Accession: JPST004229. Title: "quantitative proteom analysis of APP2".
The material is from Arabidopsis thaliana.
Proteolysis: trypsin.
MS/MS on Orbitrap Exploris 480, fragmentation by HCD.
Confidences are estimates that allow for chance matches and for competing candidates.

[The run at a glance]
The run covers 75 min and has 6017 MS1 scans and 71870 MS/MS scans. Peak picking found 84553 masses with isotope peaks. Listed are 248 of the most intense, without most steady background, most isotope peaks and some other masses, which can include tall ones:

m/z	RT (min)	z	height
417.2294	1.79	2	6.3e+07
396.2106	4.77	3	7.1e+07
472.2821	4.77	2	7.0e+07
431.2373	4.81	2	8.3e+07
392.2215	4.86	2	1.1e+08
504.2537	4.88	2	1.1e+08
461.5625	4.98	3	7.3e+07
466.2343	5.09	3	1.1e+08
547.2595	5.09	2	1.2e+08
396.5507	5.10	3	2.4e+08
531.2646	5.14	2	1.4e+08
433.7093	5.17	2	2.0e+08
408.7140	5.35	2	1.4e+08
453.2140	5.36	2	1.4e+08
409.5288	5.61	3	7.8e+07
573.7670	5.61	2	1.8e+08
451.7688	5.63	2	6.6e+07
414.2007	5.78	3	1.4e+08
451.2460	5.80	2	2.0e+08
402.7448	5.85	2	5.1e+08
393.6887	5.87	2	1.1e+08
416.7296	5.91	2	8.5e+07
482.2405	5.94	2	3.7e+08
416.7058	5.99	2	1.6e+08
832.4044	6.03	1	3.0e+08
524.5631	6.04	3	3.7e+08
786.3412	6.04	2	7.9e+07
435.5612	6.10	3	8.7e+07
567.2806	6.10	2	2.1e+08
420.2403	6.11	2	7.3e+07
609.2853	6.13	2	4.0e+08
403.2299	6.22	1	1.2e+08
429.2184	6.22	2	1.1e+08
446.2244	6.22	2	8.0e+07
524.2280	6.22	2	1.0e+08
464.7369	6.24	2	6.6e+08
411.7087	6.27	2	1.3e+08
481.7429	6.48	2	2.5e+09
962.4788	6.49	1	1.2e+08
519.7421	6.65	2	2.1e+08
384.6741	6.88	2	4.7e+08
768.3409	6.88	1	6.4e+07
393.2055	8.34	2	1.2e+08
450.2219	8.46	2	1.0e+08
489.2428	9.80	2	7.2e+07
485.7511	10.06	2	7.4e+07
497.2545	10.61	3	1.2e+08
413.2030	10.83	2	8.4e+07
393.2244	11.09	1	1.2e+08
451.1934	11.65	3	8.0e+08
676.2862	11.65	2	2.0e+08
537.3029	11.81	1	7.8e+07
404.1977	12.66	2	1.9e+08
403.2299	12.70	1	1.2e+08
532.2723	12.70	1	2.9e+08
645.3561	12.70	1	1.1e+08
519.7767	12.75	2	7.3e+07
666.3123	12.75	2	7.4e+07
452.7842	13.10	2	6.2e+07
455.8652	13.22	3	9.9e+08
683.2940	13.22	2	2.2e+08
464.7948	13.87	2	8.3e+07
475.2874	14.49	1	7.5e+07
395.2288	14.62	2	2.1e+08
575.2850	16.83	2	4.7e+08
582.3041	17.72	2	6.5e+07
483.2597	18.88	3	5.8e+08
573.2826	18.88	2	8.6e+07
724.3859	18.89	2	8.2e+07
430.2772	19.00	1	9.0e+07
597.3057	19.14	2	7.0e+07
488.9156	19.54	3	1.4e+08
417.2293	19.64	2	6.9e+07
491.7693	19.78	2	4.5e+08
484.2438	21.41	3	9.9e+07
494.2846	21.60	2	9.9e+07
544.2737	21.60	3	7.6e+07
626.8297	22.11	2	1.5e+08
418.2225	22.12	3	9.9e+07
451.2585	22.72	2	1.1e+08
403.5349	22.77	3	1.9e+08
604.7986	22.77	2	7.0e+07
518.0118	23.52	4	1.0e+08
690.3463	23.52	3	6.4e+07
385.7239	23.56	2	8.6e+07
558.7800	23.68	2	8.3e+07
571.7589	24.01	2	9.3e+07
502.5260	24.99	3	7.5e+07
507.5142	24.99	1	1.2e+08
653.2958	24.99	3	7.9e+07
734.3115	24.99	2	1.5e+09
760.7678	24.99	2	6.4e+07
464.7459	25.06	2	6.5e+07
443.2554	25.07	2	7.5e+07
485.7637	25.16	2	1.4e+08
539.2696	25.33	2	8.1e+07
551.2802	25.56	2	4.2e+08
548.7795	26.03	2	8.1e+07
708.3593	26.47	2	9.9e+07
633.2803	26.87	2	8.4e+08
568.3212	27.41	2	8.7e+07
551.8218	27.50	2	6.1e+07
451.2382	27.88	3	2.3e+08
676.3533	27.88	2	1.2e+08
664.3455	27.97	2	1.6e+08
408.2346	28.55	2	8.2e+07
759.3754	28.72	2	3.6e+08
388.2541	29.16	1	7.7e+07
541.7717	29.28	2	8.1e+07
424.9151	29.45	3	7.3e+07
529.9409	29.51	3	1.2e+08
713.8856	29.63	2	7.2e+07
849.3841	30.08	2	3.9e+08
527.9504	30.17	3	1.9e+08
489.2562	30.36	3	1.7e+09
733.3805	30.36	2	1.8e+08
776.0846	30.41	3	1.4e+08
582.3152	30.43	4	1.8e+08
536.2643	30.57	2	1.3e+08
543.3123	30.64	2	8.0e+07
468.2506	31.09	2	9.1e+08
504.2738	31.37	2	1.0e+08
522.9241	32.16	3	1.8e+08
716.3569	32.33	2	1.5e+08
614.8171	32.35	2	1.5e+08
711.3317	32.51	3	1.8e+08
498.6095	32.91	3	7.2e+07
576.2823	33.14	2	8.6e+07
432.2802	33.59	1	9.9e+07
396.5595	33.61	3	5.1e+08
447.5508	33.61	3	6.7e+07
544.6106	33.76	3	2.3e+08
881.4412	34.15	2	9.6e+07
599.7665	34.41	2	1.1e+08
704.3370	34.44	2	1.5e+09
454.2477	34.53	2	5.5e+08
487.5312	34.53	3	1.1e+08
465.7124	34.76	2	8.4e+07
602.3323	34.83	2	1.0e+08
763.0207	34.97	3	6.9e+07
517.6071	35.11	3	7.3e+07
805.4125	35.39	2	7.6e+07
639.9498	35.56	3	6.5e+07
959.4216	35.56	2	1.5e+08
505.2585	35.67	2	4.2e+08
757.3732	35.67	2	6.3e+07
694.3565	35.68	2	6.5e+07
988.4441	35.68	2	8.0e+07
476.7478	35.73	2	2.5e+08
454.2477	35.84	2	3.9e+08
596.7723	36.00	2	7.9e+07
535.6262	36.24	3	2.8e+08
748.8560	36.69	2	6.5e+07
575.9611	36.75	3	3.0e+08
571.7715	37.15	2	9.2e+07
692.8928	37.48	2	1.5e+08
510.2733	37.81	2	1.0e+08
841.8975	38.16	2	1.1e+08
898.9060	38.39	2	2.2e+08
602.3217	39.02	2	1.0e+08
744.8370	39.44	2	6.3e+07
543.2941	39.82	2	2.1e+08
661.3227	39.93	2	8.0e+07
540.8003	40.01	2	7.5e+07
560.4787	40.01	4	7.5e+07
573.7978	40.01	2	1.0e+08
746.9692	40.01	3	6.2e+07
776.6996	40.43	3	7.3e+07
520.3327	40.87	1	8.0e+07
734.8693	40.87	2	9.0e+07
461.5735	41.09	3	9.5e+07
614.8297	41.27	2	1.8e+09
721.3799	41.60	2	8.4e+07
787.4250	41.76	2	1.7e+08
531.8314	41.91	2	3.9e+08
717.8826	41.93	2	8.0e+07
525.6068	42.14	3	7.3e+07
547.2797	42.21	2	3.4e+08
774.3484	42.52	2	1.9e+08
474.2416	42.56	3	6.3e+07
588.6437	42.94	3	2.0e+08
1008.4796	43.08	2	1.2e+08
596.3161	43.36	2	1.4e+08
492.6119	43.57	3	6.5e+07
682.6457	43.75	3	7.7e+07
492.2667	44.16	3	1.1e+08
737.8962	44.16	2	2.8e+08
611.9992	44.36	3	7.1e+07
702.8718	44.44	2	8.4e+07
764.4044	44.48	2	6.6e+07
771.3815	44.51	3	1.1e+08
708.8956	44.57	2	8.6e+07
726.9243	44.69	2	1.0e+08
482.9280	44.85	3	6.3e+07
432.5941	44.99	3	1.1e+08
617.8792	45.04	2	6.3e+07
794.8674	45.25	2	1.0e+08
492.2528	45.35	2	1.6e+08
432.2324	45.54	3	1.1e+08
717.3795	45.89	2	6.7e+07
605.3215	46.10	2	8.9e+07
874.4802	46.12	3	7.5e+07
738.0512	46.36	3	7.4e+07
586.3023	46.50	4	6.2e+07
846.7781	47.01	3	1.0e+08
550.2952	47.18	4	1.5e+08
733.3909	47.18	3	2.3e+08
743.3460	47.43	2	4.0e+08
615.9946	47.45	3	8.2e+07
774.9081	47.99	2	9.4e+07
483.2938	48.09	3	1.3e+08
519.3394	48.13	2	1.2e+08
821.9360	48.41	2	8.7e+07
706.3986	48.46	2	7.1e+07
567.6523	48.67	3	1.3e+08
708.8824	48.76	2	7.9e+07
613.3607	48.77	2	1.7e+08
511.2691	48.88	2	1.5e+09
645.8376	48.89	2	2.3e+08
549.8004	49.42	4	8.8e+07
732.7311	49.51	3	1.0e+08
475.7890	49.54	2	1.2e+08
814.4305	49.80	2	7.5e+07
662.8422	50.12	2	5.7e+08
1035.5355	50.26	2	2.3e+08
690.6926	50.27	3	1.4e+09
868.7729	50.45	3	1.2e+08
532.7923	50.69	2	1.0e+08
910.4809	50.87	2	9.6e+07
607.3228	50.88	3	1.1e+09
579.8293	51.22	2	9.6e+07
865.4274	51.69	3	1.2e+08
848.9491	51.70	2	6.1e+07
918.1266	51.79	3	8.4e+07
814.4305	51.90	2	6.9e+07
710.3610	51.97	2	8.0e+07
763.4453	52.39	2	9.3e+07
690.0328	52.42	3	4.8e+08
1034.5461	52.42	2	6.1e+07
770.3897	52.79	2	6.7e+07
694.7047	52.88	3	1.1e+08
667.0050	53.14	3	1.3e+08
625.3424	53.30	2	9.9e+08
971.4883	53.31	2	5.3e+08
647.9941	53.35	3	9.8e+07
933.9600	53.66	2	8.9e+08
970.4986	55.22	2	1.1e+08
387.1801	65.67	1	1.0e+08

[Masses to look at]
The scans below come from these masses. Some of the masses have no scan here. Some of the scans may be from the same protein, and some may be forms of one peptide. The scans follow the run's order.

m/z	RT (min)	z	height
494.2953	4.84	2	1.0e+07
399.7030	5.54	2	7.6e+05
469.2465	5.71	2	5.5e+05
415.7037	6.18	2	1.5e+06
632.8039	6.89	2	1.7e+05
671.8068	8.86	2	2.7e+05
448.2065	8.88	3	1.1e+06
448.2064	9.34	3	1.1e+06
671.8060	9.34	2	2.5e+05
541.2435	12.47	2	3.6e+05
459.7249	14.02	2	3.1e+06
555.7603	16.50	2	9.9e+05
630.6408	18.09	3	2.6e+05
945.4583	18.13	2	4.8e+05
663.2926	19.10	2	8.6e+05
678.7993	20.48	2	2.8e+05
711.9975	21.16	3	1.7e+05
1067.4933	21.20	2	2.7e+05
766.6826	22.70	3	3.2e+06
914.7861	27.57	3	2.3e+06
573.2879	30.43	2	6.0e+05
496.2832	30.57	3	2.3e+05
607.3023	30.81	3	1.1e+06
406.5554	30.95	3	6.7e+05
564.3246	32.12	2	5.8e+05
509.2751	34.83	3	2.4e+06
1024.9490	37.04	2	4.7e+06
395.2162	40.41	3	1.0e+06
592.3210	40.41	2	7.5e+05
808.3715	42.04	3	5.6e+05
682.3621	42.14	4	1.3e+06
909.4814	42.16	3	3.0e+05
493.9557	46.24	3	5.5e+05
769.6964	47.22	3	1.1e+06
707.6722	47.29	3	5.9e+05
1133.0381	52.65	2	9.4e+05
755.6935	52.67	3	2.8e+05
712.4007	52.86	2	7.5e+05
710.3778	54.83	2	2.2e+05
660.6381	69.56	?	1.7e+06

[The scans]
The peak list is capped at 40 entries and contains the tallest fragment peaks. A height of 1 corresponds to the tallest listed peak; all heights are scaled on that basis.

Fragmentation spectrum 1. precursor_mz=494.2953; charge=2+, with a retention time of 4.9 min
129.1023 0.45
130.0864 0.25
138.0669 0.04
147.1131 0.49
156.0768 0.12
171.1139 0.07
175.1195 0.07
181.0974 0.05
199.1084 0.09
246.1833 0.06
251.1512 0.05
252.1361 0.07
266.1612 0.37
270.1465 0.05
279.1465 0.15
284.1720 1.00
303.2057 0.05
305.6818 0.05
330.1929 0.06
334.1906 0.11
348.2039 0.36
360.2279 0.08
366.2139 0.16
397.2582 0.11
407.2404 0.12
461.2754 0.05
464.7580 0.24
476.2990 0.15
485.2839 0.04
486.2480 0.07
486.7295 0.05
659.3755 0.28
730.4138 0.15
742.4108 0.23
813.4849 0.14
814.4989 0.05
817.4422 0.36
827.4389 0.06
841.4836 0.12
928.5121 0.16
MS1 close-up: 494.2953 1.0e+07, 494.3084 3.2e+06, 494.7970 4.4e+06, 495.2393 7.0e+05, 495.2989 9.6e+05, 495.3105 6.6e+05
Interpreted peaks: 147.1131 y1 | 246.1833 y2 | 303.2057 y3 | 360.2279 y4 | 461.2754 y5 | 659.3755 y7 | 330.1929 y7 2+ | 730.4138 y8 | 817.4422 y9 | 742.4108 b8 | 841.4836 b9 | 129.1023 y1-H2O | 130.0864 y1-NH3 | 305.6818 b6-H2O 2+ | 334.1906 b7-H2O 2+ | 813.4849 a9 | 252.1361 APT-H2O internal | 270.1465 APT internal
Peptide call: K[Trimethyl]SAPTTGGVK
P(correct): 90%
Lower-ranked matches: -

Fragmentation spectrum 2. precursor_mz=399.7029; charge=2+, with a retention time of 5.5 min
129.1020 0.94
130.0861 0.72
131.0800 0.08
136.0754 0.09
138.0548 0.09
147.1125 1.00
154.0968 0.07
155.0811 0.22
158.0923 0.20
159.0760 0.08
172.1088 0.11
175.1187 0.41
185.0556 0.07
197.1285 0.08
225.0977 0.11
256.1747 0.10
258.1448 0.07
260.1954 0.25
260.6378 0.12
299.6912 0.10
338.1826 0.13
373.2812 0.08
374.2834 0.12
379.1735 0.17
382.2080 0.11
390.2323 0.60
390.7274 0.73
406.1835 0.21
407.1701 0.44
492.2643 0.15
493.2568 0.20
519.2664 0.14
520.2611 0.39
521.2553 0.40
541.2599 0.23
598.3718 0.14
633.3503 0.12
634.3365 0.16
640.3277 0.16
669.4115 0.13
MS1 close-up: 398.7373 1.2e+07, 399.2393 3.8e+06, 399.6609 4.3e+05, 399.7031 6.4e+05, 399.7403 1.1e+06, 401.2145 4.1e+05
Interpreted peaks: 147.1125 y1 | 541.2599 y5 | 640.3277 y6 | 159.0760 b2 | 258.1448 b3 | 129.1020 y1-H2O | 130.0861 y1-NH3 | 131.0800 a2 | 136.0754 imm(Y)
Peptide call: GTVGSSYK
P(correct): 35%
Lower-ranked matches: -

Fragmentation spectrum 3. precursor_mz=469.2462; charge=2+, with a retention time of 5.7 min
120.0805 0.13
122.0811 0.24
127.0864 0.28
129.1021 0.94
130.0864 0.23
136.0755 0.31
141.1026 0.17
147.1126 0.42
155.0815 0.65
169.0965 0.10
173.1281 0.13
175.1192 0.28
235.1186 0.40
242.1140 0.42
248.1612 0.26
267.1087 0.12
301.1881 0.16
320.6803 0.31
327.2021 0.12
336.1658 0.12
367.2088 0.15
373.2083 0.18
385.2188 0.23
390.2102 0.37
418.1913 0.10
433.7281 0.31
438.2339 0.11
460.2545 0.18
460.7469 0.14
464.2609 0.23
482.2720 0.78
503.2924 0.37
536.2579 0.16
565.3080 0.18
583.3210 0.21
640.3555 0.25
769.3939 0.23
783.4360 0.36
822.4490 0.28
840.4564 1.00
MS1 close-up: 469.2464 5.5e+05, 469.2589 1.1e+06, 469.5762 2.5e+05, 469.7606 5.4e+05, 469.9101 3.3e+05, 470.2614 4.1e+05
Interpreted peaks: 175.1192 y1 | 390.2102 y4 | 503.2924 y5 | 640.3555 y6 | 320.6803 y6 2+ | 769.3939 y7 | 433.7281 y8 2+ | 169.0965 b2 | 141.1026 a2
Peptide call: APEHLGASR
P(correct): 99%
Lower-ranked matches: -

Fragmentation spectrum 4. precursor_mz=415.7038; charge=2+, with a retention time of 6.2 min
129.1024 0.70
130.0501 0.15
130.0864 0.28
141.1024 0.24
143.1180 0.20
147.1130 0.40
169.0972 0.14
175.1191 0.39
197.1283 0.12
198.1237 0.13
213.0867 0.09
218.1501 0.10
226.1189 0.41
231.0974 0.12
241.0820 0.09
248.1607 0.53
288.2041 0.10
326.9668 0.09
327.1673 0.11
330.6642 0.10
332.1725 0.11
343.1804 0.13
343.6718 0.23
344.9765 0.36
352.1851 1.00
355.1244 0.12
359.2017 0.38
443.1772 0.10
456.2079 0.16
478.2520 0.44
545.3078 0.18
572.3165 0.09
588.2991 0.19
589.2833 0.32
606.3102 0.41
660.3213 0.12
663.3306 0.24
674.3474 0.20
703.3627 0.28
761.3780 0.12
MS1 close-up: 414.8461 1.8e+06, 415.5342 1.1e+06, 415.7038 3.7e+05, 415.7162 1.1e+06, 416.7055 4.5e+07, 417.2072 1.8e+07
Interpreted peaks: 175.1191 y1 | 359.2017 y3 | 572.3165 y5 | 241.0820 b2-H2O | 355.1244 b3-H2O | 231.0974 a2
Peptide call: EENVPSR
P(correct): 90%
Lower-ranked matches: -

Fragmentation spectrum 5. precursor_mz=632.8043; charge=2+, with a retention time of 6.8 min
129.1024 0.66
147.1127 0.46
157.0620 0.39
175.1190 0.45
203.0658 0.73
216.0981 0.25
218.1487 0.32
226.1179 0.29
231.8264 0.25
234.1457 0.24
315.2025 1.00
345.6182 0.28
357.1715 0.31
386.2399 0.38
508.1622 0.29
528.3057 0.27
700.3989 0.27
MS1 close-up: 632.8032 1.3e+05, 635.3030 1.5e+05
Interpreted peaks: 147.1127 y1 | 218.1487 y2 | 315.2025 y3 | 386.2399 y4 | 700.3989 y8 | 203.0658 b2 | 129.1024 y1-H2O
Peptide call: SDSSSTTAAAAPAK
P(correct): 99%
Lower-ranked matches: -

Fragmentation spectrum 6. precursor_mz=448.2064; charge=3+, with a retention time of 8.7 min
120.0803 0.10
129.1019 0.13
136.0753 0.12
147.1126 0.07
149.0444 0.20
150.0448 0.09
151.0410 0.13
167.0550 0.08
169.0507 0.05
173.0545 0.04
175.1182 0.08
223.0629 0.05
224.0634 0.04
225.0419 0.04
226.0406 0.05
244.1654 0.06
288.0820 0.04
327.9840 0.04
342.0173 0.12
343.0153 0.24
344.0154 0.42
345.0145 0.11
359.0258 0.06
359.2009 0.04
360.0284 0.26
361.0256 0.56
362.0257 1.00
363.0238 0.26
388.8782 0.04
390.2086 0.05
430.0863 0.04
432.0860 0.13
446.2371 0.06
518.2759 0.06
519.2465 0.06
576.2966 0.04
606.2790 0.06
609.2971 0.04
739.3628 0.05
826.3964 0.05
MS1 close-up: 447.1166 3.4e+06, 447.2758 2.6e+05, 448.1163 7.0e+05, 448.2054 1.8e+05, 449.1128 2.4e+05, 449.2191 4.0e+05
Interpreted peaks: 175.1182 y1 | 390.2086 y3 | 519.2465 y4 | 606.2790 y5 | 120.0803 b2-H2O 2+
Peptide call: QKADM[Oxidation]FSESQR
P(correct): 90%
Lower-ranked matches: -

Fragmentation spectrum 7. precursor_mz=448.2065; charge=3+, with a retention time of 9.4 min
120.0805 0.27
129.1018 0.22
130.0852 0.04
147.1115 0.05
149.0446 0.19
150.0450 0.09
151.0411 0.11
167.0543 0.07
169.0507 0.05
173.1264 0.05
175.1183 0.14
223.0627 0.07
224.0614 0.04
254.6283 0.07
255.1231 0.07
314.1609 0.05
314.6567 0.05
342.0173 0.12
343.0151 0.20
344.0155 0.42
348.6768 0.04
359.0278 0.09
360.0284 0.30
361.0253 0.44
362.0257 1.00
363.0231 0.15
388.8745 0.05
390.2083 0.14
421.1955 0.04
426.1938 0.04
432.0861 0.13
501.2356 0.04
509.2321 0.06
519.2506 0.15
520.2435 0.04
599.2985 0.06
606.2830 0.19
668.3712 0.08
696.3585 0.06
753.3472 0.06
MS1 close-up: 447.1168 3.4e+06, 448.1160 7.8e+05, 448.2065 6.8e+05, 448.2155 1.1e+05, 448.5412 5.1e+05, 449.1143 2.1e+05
The same precursor as scan 6. Recurring here: scan 6's y1, y3, y4 and y5.
Interpreted peaks: 175.1183 y1 | 390.2083 y3 | 519.2506 y4 | 606.2830 y5 | 753.3472 y6 | 501.2356 y4-H2O | 120.0805 b2-H2O 2+ | 426.1938 b4-NH3
Peptide call: QKADM[Oxidation]FSESQR
P(correct): 99%
Lower-ranked matches: -

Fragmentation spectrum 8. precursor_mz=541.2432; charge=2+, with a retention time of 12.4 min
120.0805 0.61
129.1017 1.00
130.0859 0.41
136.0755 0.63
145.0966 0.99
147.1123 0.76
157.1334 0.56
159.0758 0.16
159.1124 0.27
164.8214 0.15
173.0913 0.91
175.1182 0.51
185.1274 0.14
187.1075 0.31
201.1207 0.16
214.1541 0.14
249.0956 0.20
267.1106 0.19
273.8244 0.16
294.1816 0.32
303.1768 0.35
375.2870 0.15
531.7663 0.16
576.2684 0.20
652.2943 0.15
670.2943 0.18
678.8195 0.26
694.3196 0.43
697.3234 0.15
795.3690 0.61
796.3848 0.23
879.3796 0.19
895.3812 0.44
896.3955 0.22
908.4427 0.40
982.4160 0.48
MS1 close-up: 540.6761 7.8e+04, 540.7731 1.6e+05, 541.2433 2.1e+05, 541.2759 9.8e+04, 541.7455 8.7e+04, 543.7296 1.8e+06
Interpreted peaks: 147.1123 y1 | 294.1816 y2 | 652.2943 y5 | 895.3812 y7 | 982.4160 y8 | 187.1075 b2 | 129.1017 y1-H2O | 130.0859 y1-NH3 | 159.1124 a2 | 120.0805 imm(F)
Peptide call: VSNEENDFK
P(correct): 99%
Lower-ranked matches: -

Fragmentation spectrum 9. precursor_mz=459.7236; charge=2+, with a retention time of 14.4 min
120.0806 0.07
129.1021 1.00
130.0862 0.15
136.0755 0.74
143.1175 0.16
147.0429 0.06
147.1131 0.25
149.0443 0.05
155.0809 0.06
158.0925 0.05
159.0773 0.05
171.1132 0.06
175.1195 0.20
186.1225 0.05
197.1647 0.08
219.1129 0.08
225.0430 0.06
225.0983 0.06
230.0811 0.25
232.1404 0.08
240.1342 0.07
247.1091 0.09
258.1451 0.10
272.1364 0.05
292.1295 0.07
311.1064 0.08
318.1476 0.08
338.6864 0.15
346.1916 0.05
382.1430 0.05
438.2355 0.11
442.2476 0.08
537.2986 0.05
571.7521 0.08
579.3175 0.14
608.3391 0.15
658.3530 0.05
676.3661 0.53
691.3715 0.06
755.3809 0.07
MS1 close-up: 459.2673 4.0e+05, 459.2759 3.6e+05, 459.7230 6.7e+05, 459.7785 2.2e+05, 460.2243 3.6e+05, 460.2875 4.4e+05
Interpreted peaks: 147.1131 y1 | 438.2355 y3 | 537.2986 y4 | 608.3391 y5 | 755.3809 y6 | 311.1064 b2 | 382.1430 b3 | 129.1021 y1-H2O | 130.0862 y1-NH3 | 258.1451 y2-NH3 | 247.1091 b2-CH4SO | 318.1476 b3-CH4SO | 136.0755 imm(Y)
Peptide call: YM[Oxidation]AVYQK
P(correct): 99%
Lower-ranked matches: -

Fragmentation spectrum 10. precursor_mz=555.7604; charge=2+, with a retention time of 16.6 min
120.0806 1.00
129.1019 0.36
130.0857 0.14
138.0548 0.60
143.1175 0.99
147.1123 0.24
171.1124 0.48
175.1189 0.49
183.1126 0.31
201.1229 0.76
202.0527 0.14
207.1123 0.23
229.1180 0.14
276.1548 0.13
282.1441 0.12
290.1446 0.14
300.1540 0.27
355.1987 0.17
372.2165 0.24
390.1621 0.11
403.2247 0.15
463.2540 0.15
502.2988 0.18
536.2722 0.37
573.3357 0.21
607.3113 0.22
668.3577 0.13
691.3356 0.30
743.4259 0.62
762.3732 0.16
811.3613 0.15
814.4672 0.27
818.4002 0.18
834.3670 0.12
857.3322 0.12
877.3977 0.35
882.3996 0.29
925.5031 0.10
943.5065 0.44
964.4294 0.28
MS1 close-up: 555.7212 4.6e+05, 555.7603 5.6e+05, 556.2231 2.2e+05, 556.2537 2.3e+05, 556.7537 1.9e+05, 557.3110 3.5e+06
Interpreted peaks: 147.1123 y1 | 276.1548 y2 | 536.2722 y4 | 607.3113 y5 | 811.3613 y7 | 882.3996 y8 | 229.1180 b2 | 300.1540 b3 | 129.1019 y1-H2O | 130.0857 y1-NH3 | 818.4002 y8-CH4SO | 282.1441 b3-H2O | 201.1229 a2 | 390.1621 PYE internal
Peptide call: EVAGM[Oxidation]APYEK
P(correct): 99%
Lower-ranked matches: -

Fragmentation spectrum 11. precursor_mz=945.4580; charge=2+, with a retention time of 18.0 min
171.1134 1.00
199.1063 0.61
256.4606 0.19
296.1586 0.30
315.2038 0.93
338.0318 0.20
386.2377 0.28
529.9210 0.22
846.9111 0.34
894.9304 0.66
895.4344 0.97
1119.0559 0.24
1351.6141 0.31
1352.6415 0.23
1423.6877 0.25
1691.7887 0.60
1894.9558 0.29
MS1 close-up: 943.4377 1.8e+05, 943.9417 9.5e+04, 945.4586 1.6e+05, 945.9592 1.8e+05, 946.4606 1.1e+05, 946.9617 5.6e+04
Interpreted peaks: 315.2038 y3 | 386.2377 y4 | 1351.6141 y15 | 1691.7887 y19 | 894.9304 y20 2+ | 199.1063 b2 | 296.1586 b3 | 171.1134 a2 | 895.4344 y20 2+ isotope
Peptide call: TPPATASSDSSSTTAAAAPAK
P(correct): 90%
Lower-ranked matches: -

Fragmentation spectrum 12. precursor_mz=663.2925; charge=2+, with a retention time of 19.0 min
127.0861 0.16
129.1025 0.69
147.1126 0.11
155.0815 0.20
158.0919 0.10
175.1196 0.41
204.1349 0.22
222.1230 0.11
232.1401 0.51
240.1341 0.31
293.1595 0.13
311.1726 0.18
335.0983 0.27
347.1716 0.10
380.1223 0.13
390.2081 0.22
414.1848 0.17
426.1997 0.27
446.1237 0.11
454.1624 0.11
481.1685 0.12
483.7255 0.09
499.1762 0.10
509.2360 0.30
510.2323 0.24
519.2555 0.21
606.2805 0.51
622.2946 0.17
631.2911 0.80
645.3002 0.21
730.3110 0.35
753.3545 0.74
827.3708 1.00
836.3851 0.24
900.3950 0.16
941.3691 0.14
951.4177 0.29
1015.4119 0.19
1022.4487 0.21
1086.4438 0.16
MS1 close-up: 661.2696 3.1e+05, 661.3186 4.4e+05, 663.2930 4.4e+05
Compared with scan 6, this peptide measures about 17.03 Da lighter. The peaks in common include scan 6's y1, y3, y4 and y5.
Interpreted peaks: 175.1196 y1 | 390.2081 y3 | 519.2555 y4 | 606.2805 y5 | 753.3545 y6 | 900.3950 y7 | 1015.4119 y8 | 1086.4438 y9 | 240.1341 b2 | 311.1726 b3 | 426.1997 b4 | 158.0919 y1-NH3 | 951.4177 y8-CH4SO | 222.1230 b2-H2O | 293.1595 b3-H2O | 509.2360 b5-CH4SO | 631.2911 precursor-CH4SO 2+
Peptide call: [Gln->pyro-Glu]-QKADM[Oxidation]FSESQR
P(correct): 99%
Lower-ranked matches: -

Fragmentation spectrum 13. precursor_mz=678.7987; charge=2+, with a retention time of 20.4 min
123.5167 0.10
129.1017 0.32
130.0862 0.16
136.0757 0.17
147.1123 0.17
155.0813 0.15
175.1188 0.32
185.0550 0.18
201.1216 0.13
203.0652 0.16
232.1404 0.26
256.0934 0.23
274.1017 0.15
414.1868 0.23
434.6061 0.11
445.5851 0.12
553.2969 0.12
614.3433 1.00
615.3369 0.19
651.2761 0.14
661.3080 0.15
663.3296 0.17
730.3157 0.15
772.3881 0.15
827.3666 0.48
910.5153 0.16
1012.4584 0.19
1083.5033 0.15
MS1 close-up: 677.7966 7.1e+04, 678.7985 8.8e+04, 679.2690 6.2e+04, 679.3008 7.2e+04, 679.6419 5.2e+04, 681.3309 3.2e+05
Interpreted peaks: 147.1123 y1 | 663.3296 y6 | 1012.4584 y9 | 1083.5033 y10 | 203.0652 b2 | 274.1017 b3 | 129.1017 y1-H2O | 130.0862 y1-NH3 | 185.0550 b2-H2O | 256.0934 b3-H2O | 136.0757 imm(Y)
Peptide call: DSAADYAQTASEK
P(correct): 90%
Lower-ranked matches: -

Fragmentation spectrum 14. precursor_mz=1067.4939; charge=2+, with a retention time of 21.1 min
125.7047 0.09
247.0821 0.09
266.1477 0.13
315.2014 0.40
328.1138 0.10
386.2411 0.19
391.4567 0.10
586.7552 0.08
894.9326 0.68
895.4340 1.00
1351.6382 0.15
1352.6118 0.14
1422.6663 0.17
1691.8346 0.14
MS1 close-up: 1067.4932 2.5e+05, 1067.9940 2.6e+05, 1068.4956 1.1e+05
Relative to scan 11, the neutral mass is about 244.07 Da heavier. The peaks in common include that scan's y3, y4, y15 and y20 2+.
Interpreted peaks: 315.2014 y3 | 386.2411 y4 | 1351.6382 y15 | 1422.6663 y16 | 1691.8346 y19 | 894.9326 y20 2+ | 328.1138 b3-H2O | 266.1477 PPA internal | 895.4340 y20 2+ isotope
Peptide call: EDTPPATASSDSSSTTAAAAPAK
P(correct): 90%
Lower-ranked matches: -

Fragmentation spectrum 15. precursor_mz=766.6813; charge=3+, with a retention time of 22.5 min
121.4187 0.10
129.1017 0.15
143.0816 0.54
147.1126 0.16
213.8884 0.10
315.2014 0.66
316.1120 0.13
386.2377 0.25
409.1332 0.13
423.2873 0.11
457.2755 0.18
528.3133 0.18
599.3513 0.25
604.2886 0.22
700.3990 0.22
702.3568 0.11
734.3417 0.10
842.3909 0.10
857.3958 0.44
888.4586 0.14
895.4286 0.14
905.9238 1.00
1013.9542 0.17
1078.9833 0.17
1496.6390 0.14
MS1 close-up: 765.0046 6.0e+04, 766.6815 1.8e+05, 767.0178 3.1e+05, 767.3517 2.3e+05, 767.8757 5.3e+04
Interpreted peaks: 147.1126 y1 | 315.2014 y3 | 386.2377 y4 | 457.2755 y5 | 528.3133 y6 | 599.3513 y7 | 700.3990 y8 | 857.3958 y19 2+ | 905.9238 y20 2+ | 1013.9542 y22 2+ | 143.0816 b2 | 129.1017 y1-H2O | 316.1120 AED internal
Peptide call: AAEDTPPATASSDSSSTTAAAAPAK plus a sodium ion in place of a proton (+21.982 Da), site not determined
P(correct): 40%
Lower-ranked matches: -

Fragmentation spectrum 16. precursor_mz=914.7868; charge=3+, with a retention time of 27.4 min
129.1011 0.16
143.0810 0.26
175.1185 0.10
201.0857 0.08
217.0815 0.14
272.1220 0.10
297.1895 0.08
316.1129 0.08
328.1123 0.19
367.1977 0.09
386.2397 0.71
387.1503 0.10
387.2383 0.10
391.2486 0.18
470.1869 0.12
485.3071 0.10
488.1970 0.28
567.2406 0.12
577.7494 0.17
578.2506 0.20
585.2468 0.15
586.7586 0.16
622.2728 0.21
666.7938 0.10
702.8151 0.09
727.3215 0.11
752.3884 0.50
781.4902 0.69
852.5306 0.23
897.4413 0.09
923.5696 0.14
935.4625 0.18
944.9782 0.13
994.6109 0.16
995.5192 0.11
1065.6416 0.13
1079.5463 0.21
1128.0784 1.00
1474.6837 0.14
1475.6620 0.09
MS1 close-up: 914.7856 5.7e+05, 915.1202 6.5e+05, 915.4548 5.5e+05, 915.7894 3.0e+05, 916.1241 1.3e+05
Interpreted peaks: 386.2397 y4 | 485.3071 y5 | 781.4902 y8 | 391.2486 y8 2+ | 852.5306 y9 | 923.5696 y10 | 994.6109 y11 | 1065.6416 y12 | 944.9782 y21 2+ | 995.5192 y22 2+ | 1079.5463 y24 2+ | 1128.0784 y25 2+ | 143.0810 b2 | 272.1220 b3 | 387.1503 b4 | 488.1970 b5 | 585.2468 b6 | 129.1011 y1-H2O | 470.1869 b5-H2O | 567.2406 b6-H2O | 201.0857 AE internal | 217.0815 DT internal | 297.1895 PAK internal | 316.1129 AED internal | 367.1977 TPPA internal
Peptide call: AAEDTPPATASSDSSSTTAAAAPAKVPAAK
P(correct): 90%
Lower-ranked matches: -

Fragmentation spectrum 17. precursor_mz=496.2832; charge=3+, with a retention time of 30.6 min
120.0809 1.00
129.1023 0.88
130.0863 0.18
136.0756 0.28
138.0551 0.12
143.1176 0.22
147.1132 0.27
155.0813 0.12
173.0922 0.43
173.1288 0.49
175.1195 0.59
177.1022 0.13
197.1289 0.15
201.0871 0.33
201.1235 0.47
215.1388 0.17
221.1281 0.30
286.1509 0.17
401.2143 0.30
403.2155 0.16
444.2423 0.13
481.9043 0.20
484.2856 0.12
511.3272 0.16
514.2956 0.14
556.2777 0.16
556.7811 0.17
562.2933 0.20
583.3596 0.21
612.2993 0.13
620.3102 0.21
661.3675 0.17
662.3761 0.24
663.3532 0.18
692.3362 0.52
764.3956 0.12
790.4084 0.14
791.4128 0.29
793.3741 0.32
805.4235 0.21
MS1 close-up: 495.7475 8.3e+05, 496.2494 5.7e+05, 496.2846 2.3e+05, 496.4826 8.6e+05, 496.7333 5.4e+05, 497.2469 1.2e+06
Interpreted peaks: 175.1195 y1 | 805.4235 y6 | 403.2155 y6 2+ | 484.2856 b4 | 583.3596 b5 | 120.0809 imm(F)
Peptide call: LRDVVVPEKEFR
P(correct): 90%
Lower-ranked matches: -

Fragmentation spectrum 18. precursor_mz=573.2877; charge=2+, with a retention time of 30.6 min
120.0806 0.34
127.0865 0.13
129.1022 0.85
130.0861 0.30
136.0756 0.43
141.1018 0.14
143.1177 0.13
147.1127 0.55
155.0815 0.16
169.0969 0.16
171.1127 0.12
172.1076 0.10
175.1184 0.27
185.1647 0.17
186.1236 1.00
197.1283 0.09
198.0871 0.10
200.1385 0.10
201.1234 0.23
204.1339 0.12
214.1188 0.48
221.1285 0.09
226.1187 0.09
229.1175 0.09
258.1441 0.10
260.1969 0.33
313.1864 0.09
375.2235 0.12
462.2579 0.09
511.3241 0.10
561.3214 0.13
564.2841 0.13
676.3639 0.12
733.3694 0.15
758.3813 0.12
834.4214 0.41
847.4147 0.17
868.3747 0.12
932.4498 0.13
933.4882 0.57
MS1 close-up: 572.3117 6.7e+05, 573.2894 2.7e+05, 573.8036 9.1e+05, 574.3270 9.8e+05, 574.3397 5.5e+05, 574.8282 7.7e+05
Interpreted peaks: 147.1127 y1 | 260.1969 y2 | 375.2235 y3 | 847.4147 y7 | 129.1022 y1-H2O | 130.0861 y1-NH3 | 868.3747 b8-H2O | 172.1076 a2 | 564.2841 precursor-H2O 2+
Peptide call: QAVDEDIDLK
P(correct): 80%
Lower-ranked matches: -

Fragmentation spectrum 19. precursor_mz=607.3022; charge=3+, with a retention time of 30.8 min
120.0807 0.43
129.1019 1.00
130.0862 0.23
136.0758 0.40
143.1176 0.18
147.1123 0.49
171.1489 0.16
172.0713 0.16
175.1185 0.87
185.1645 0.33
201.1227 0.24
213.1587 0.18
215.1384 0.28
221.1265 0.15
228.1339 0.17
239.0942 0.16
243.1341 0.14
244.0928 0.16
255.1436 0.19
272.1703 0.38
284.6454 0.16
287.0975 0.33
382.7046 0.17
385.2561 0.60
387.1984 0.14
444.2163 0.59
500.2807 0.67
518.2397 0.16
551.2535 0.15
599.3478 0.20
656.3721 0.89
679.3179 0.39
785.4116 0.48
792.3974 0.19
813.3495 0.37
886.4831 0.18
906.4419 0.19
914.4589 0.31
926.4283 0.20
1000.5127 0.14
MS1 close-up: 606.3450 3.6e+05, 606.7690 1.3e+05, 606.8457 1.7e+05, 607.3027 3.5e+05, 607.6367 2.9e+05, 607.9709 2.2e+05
Interpreted peaks: 175.1185 y1 | 272.1703 y2 | 385.2561 y3 | 500.2807 y4 | 599.3478 y5 | 656.3721 y6 | 785.4116 y7 | 914.4589 y8 | 551.2535 b5 | 679.3179 b6 | 792.3974 b7 | 906.4419 b8 | 518.2397 b9 2+ | 255.1436 y2-NH3 | 228.1339 LN internal | 244.0928 NE internal
Peptide call: SPTHQQLNEEGVDLPR
P(correct): 99%
Lower-ranked matches: -

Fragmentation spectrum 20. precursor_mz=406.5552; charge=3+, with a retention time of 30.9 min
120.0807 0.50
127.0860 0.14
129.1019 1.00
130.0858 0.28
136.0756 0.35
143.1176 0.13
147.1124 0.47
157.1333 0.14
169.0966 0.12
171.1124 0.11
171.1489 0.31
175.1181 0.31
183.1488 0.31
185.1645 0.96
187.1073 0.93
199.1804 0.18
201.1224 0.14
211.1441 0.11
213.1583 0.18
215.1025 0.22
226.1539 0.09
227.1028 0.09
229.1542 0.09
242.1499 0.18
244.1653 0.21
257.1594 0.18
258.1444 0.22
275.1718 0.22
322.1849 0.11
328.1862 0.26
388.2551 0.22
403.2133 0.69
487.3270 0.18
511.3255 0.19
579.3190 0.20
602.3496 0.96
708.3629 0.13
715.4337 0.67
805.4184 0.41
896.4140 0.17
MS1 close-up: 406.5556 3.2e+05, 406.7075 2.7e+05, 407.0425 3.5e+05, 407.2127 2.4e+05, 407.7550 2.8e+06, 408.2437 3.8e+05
Compared with scan 17, this peptide measures about 269.18 Da lighter. Shared peaks include scan 17's y1, y6 and y6 2+. Moved by the same mass: that scan's b4 to 215.1025 (b2 here).
Interpreted peaks: 175.1181 y1 | 322.1849 y2 | 579.3190 y4 | 708.3629 y5 | 805.4184 y6 | 403.2133 y6 2+ | 215.1025 b2 | 187.1073 a2 | 120.0807 imm(F)
Peptide call: DVVVPEKEFR
P(correct): 99%
Lower-ranked matches: -

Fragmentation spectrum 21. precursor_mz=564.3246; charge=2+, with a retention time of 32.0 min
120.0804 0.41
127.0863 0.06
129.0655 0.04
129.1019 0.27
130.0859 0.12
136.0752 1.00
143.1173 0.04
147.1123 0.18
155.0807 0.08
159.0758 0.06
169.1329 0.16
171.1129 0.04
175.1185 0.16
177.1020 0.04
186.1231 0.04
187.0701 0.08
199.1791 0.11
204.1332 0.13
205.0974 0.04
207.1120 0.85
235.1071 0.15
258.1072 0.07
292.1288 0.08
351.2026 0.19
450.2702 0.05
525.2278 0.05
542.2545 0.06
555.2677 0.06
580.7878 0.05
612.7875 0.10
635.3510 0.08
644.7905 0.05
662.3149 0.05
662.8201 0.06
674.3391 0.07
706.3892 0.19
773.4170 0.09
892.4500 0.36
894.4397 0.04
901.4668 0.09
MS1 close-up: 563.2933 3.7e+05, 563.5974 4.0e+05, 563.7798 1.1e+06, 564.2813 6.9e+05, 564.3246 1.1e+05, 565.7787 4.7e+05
Interpreted peaks: 175.1185 y1 | 674.3391 y5 | 773.4170 y6 | 901.4668 y7 | 199.1791 a2
Peptide call: IIQVIEQER
P(correct): 90%
Lower-ranked matches: -

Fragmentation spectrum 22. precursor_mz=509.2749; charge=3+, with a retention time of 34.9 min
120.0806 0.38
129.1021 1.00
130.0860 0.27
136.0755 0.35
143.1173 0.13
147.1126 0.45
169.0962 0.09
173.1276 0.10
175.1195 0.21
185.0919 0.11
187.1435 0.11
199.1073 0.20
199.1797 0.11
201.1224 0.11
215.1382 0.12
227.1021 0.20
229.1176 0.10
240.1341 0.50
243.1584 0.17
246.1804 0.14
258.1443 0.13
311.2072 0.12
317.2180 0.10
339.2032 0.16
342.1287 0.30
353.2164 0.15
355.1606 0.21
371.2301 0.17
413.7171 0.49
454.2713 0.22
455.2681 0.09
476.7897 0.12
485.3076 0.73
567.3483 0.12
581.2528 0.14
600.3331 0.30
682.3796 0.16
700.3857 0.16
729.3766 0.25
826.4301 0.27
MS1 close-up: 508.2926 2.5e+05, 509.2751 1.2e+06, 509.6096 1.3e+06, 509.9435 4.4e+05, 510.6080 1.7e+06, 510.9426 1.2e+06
Interpreted peaks: 147.1126 y1 | 246.1804 y2 | 317.2180 y3 | 485.3076 y5 | 243.1584 y5 2+ | 600.3331 y6 | 729.3766 y7 | 826.4301 y8 | 413.7171 y8 2+ | 258.1443 b2 | 371.2301 b3 | 700.3857 b6 | 129.1021 y1-H2O | 130.0860 y1-NH3 | 240.1341 b2-H2O | 353.2164 b3-H2O | 567.3483 b5-H2O | 682.3796 b6-H2O | 169.0962 PA internal | 187.1435 IT-CO internal | 199.1073 PE-CO internal | 201.1224 LD-CO internal | 215.1382 IT internal | 227.1021 PE internal | 229.1176 LD internal | 339.2032 PAAV internal | 342.1287 DPE internal | 355.1606 DPAA internal | 581.2528 PEDPAA internal
Peptide call: EKITLDPEDPAAVK
P(correct): 99%
Lower-ranked matches: -

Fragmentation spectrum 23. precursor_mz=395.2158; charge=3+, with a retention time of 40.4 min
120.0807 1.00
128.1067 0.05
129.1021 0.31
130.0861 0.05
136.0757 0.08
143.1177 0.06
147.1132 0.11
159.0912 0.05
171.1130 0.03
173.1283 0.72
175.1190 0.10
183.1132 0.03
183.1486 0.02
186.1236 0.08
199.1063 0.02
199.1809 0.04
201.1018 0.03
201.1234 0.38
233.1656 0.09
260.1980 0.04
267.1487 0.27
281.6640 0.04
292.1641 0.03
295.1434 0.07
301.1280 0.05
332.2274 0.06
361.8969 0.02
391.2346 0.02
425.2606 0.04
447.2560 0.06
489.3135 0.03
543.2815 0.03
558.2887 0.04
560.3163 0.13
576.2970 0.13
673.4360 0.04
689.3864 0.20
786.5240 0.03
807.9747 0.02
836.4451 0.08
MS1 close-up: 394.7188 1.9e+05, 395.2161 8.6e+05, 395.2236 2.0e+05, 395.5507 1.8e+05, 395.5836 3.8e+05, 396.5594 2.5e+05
Interpreted peaks: 147.1132 y1 | 332.2274 y3 | 447.2560 y4 | 576.2970 y5 | 689.3864 y6 | 836.4451 y7 | 201.1234 b2 | 129.1021 y1-H2O | 130.0861 y1-NH3 | 558.2887 y5-H2O | 183.1132 b2-H2O | 173.1283 a2 | 186.1236 GK internal | 267.1487 FF-CO internal | 295.1434 FF internal | 120.0807 imm(F)
Peptide call: SIFFIEDGKK
P(correct): 99%
Lower-ranked matches: -

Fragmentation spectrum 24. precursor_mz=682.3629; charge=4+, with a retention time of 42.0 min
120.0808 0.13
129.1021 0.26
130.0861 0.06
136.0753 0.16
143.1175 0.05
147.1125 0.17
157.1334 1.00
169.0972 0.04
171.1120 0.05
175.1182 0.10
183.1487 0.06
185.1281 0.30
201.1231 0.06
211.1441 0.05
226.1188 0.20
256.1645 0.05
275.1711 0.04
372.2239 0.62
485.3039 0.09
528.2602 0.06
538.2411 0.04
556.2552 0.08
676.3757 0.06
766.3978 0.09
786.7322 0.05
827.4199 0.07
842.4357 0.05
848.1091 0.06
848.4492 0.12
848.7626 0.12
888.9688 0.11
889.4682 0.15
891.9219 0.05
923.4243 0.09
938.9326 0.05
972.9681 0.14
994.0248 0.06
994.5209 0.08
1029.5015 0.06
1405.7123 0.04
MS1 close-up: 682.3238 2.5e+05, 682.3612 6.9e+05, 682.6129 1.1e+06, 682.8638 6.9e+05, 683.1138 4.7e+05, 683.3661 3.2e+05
Interpreted peaks: 147.1125 y1 | 275.1711 y2 | 372.2239 y3 | 485.3039 y4 | 888.9688 y16 2+ | 994.0248 y18 2+ | 786.7322 y21 3+ | 848.1091 y23 3+ | 185.1281 b2 | 256.1645 b3 | 129.1021 y1-H2O | 130.0861 y1-NH3 | 676.3757 b7-CH4SO | 157.1334 a2 | 183.1487 PI-CO internal | 211.1441 PI internal | 226.1188 PQ internal | 848.4492 y23 3+ isotope | 889.4682 y16 2+ isotope | 994.5209 y18 2+ isotope
Peptide call: AIAIM[Oxidation]SHPIPNTNDSHSVQVIIPQK
P(correct): 90%
Lower-ranked matches: -

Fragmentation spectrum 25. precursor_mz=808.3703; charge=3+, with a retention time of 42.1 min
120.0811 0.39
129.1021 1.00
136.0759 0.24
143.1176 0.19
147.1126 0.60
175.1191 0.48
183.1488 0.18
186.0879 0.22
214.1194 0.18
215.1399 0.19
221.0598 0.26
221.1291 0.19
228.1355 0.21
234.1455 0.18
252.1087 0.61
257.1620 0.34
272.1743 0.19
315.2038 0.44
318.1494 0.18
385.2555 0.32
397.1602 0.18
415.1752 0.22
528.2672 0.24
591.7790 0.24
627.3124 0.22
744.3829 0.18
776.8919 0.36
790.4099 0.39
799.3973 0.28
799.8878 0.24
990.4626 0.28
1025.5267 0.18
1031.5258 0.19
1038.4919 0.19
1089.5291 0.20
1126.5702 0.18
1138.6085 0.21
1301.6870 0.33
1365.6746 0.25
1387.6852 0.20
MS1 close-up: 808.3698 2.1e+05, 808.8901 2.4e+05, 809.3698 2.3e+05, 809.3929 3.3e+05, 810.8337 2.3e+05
Interpreted peaks: 147.1126 y1 | 234.1455 y2 | 1031.5258 y9 | 1387.6852 y12 | 186.0879 b3 | 129.1021 y1-H2O | 120.0811 imm(F)
Peptide call: AGGVEADM[Oxidation]M[Oxidation]AANELNAHSFLQSK
P(correct): 60%
Lower-ranked matches: -

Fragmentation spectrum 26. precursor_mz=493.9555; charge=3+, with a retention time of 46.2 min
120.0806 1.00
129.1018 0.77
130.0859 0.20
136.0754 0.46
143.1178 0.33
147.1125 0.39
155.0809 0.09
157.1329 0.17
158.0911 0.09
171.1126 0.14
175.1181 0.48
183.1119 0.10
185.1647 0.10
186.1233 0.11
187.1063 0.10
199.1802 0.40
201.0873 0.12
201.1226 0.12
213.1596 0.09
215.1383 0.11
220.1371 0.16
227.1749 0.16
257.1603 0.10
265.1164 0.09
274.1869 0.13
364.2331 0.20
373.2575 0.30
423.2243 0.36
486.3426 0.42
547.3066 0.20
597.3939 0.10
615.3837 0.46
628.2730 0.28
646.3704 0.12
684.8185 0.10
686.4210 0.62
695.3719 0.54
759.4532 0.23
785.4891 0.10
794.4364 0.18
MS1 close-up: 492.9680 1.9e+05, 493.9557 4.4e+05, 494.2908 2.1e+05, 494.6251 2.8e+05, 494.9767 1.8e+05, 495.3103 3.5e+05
Interpreted peaks: 175.1181 y1 | 274.1869 y2 | 373.2575 y3 | 486.3426 y4 | 615.3837 y5 | 686.4210 y6 | 785.4891 y7 | 695.3719 b7 | 794.4364 b8 | 158.0911 y1-NH3 | 257.1603 y2-NH3 | 547.3066 y10-NH3 2+ | 423.2243 PPLD internal
Peptide call: SGKPPLDVAELVVR
P(correct): 99%
Lower-ranked matches: -

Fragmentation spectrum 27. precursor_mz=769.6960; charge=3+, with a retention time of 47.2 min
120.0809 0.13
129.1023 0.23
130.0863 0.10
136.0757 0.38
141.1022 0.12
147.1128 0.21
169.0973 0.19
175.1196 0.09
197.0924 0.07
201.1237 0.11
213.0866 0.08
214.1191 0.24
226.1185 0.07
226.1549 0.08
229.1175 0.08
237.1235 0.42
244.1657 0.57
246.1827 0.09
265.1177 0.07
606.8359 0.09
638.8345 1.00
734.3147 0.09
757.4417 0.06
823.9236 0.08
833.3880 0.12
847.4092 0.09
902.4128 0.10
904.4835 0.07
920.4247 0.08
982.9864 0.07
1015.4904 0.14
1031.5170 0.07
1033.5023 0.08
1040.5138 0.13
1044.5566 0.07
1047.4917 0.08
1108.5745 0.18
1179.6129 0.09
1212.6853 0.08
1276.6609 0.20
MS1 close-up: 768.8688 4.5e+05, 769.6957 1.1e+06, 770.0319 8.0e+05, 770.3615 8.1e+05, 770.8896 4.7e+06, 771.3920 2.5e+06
Interpreted peaks: no assignments
Peptide call: unknown

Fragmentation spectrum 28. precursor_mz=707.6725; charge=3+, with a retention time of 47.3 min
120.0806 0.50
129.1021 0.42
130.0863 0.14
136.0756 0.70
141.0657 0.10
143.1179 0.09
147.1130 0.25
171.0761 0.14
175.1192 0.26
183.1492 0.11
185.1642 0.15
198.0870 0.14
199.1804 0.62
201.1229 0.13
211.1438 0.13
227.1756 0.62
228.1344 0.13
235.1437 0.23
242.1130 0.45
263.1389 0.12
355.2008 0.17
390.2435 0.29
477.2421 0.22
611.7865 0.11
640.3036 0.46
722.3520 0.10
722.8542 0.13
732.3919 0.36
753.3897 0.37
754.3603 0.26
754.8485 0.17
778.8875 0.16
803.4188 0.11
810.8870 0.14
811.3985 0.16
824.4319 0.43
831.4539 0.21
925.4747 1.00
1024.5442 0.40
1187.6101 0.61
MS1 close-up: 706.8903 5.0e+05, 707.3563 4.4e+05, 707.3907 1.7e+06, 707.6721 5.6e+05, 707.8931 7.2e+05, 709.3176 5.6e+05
Interpreted peaks: 175.1192 y1 | 611.7865 y10 2+ | 754.3603 y13 2+ | 810.8870 y14 2+ | 722.3520 y13-CH4SO 2+ | 141.0657 b2-H2O | 198.0870 b3-H2O | 722.8542 y13-CH4SO 2+ isotope
Peptide call: GTGADVIGLDWTVDM[Oxidation]ADGRR
P(correct): 60%
Lower-ranked matches: -

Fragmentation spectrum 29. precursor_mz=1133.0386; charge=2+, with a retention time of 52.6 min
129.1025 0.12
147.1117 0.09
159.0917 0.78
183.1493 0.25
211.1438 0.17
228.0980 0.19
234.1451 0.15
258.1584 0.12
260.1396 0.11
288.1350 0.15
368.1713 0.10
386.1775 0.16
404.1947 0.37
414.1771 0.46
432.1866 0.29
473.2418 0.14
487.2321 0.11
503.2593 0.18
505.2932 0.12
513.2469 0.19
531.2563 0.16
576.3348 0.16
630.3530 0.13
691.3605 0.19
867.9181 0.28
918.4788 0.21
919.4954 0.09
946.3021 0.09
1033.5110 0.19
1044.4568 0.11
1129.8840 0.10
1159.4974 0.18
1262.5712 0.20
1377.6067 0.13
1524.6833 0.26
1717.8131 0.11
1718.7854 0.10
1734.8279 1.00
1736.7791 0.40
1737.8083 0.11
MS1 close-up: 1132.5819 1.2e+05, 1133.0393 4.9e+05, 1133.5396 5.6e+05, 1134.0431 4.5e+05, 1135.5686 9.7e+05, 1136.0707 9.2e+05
Interpreted peaks: 147.1117 y1 | 234.1451 y2 | 505.2932 y5 | 576.3348 y6 | 691.3605 y7 | 918.4788 y9 | 1033.5110 y10 | 1262.5712 y12 | 1377.6067 y13 | 1524.6833 y14 | 1734.8279 y16 | 867.9181 y16 2+ | 432.1866 b4 | 531.2563 b5 | 129.1025 y1-H2O | 1717.8131 y16-NH3 | 228.0980 b3-H2O | 414.1771 b4-H2O | 513.2469 b5-H2O | 404.1947 a4 | 503.2593 a5 | 183.1493 PI-CO internal | 211.1438 PI internal | 260.1396 TW-CO internal | 288.1350 TW internal | 473.2418 PIFD internal | 159.0917 imm(W)
Peptide call: GSTWVPIFDNDDNLDAGTLSK
P(correct): 99%
Lower-ranked matches: -

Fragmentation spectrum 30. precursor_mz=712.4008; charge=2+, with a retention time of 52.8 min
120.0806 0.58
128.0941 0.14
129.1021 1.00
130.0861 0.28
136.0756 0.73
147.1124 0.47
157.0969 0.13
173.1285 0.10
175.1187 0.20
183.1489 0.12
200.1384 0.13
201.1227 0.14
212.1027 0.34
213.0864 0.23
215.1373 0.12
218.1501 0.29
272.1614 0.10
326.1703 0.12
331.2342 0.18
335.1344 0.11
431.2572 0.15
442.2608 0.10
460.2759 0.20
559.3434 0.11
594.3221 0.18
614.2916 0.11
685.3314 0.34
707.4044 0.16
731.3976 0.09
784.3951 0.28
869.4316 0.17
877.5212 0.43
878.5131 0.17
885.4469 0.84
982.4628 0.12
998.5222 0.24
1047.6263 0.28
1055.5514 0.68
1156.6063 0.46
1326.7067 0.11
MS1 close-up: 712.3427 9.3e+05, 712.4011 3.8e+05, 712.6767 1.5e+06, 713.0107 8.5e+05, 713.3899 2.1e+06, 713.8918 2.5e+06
Interpreted peaks: 147.1124 y1 | 431.2572 y4 | 594.3221 y5 | 707.4044 y6 | 877.5212 y8 | 1047.6263 y10 | 129.1021 y1-H2O | 130.0861 y1-NH3 | 212.1027 b3-H2O | 335.1344 YGN internal | 120.0806 imm(F) | 136.0756 imm(Y)
Peptide call: ASAFGLGLIYGNIK
P(correct): 90%
Lower-ranked matches: -
Likely interfering peptide: VGLTGLTVAEYFR/2 at m/z 713.39, with 157.0969 b2 | 175.1187 y1 | 614.2916 y4 | 685.3314 y5 | 784.3951 y6 | 885.4469 y7 | 998.5222 y8 | 1055.5514 y9 | 1326.7067 y12

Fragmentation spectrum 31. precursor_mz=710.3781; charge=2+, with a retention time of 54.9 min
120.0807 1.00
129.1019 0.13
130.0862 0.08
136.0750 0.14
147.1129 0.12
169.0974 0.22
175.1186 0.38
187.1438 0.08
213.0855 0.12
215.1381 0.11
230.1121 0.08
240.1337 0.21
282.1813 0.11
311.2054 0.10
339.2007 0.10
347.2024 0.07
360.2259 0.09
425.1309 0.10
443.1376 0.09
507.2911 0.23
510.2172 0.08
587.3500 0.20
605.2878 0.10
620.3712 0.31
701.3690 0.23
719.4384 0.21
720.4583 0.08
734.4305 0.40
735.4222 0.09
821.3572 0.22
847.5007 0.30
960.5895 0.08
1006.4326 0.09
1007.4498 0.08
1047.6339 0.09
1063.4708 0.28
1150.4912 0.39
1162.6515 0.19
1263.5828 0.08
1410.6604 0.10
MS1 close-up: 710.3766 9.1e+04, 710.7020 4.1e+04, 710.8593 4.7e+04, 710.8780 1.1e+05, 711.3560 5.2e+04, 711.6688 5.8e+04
Interpreted peaks: 175.1186 y1 | 587.3500 y5 | 734.4305 y6 | 847.5007 y7 | 960.5895 y8 | 1047.6339 y9 | 1162.6515 y10 | 443.1376 b4-NH3 | 230.1121 a2 | 701.3690 precursor-H2O 2+ | 120.0807 imm(F)
Peptide call: QEDSIIFGLLER
P(correct): 99%
Lower-ranked matches: -

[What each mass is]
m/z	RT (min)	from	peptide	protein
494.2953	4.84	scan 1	K[Trimethyl]SAPTTGGVK	HTR4 (or a close relative)
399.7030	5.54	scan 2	GTVGSSYK (only a guess)	At3g02880, if the peptide is right
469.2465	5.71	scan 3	APEHLGASR	GDI2
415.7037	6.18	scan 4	EENVPSR	At3g02880
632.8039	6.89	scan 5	SDSSSTTAAAAPAK	PSAE2
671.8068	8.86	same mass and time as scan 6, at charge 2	QKADM[Oxidation]FSESQR	At2g21870
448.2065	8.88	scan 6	QKADM[Oxidation]FSESQR	At2g21870
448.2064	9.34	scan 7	QKADM[Oxidation]FSESQR	At2g21870
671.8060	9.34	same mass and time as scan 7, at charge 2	QKADM[Oxidation]FSESQR	At2g21870
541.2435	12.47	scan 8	VSNEENDFK	EDS1
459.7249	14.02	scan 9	YM[Oxidation]AVYQK	HEME1
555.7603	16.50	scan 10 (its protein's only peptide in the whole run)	EVAGM[Oxidation]APYEK	RPL36A (rests on one peptide)
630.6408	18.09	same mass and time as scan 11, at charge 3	TPPATASSDSSSTTAAAAPAK	PSAE2
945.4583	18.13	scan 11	TPPATASSDSSSTTAAAAPAK	PSAE2
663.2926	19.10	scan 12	[Gln->pyro-Glu]-QKADM[Oxidation]FSESQR	At2g21870
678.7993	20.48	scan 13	DSAADYAQTASEK	Protein kinase domain-containing protein (A0A178UAA2)
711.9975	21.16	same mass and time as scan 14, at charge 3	EDTPPATASSDSSSTTAAAAPAK	PSAE2
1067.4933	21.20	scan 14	EDTPPATASSDSSSTTAAAAPAK	PSAE2
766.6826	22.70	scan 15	AAEDTPPATASSDSSSTTAAAAPAK with a sodium ion in place of a proton (+21.982 Da); the site is not settled (only a guess)	PSAE2, if the peptide is right
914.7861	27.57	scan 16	AAEDTPPATASSDSSSTTAAAAPAKVPAAK	PSAE2
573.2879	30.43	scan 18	QAVDEDIDLK (uncertain)	STR11, if the peptide is right
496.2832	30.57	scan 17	LRDVVVPEKEFR	At3g02880 (or a close relative)
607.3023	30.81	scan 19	SPTHQQLNEEGVDLPR	At3g02880
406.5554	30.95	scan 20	DVVVPEKEFR	At3g02880 (or a close relative)
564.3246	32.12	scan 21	IIQVIEQER	EDS1
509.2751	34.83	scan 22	EKITLDPEDPAAVK	At2g21870
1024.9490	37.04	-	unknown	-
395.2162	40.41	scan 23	SIFFIEDGKK	hypothetical protein (A0A7G2F7P3)
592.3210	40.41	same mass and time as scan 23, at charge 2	SIFFIEDGKK	hypothetical protein (A0A7G2F7P3)
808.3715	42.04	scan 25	AGGVEADM[Oxidation]M[Oxidation]AANELNAHSFLQSK (uncertain)	Protein kinase domain-containing protein (A0A178UAA2), if the peptide is right
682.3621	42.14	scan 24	AIAIM[Oxidation]SHPIPNTNDSHSVQVIIPQK	GDI2
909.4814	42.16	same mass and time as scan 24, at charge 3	AIAIM[Oxidation]SHPIPNTNDSHSVQVIIPQK	GDI2
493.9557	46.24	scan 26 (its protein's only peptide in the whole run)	SGKPPLDVAELVVR	At5g08100 (rests on one peptide)
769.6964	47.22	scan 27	unknown	-
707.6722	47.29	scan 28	GTGADVIGLDWTVDM[Oxidation]ADGRR (uncertain)	HEME1, if the peptide is right
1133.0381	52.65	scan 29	GSTWVPIFDNDDNLDAGTLSK	STR11
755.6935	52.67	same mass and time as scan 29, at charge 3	GSTWVPIFDNDDNLDAGTLSK	STR11
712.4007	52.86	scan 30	ASAFGLGLIYGNIK	ATP synthase E chain (A0A654F4D6)
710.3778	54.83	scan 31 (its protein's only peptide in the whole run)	QEDSIIFGLLER	CM1 (rests on one peptide)
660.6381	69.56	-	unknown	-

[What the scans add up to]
- Scans 3 and 24: 2 peptides of Guanosine nucleotide diphosphate dissociation inhibitor 2 (GDI2, O24653). These scans cover residues 61-69 and 301-325 of its 444 residues.
- Scans 4, 17, 19 and 20: 4 peptides of Probable inactive receptor kinase At3g02880 (At3g02880, Q9M8T0). These scans cover residues 282-288, 375-386 and 539-554 of its 627 residues. 2 of the peptides could also come from a close relative. Scan 2 may belong here too.
- Scans 5, 11, 14 and 16: 4 peptides of Photosystem I reaction center subunit IV B, chloroplastic (PSAE2, Q9S714). These scans cover residues 47-76 of its 145 residues. Scan 15 may belong here too.
- Scans 6, 7, 12 and 22: 2 peptides of Probable ATP synthase 24 kDa subunit, mitochondrial (At2g21870, Q9SJ12). These scans cover residues 68-81 and 92-102 of its 240 residues.
- Scans 8 and 21: 2 peptides of Protein EDS1 (EDS1, Q9SU72). These scans cover residues 375-383 and 412-420 of its 623 residues.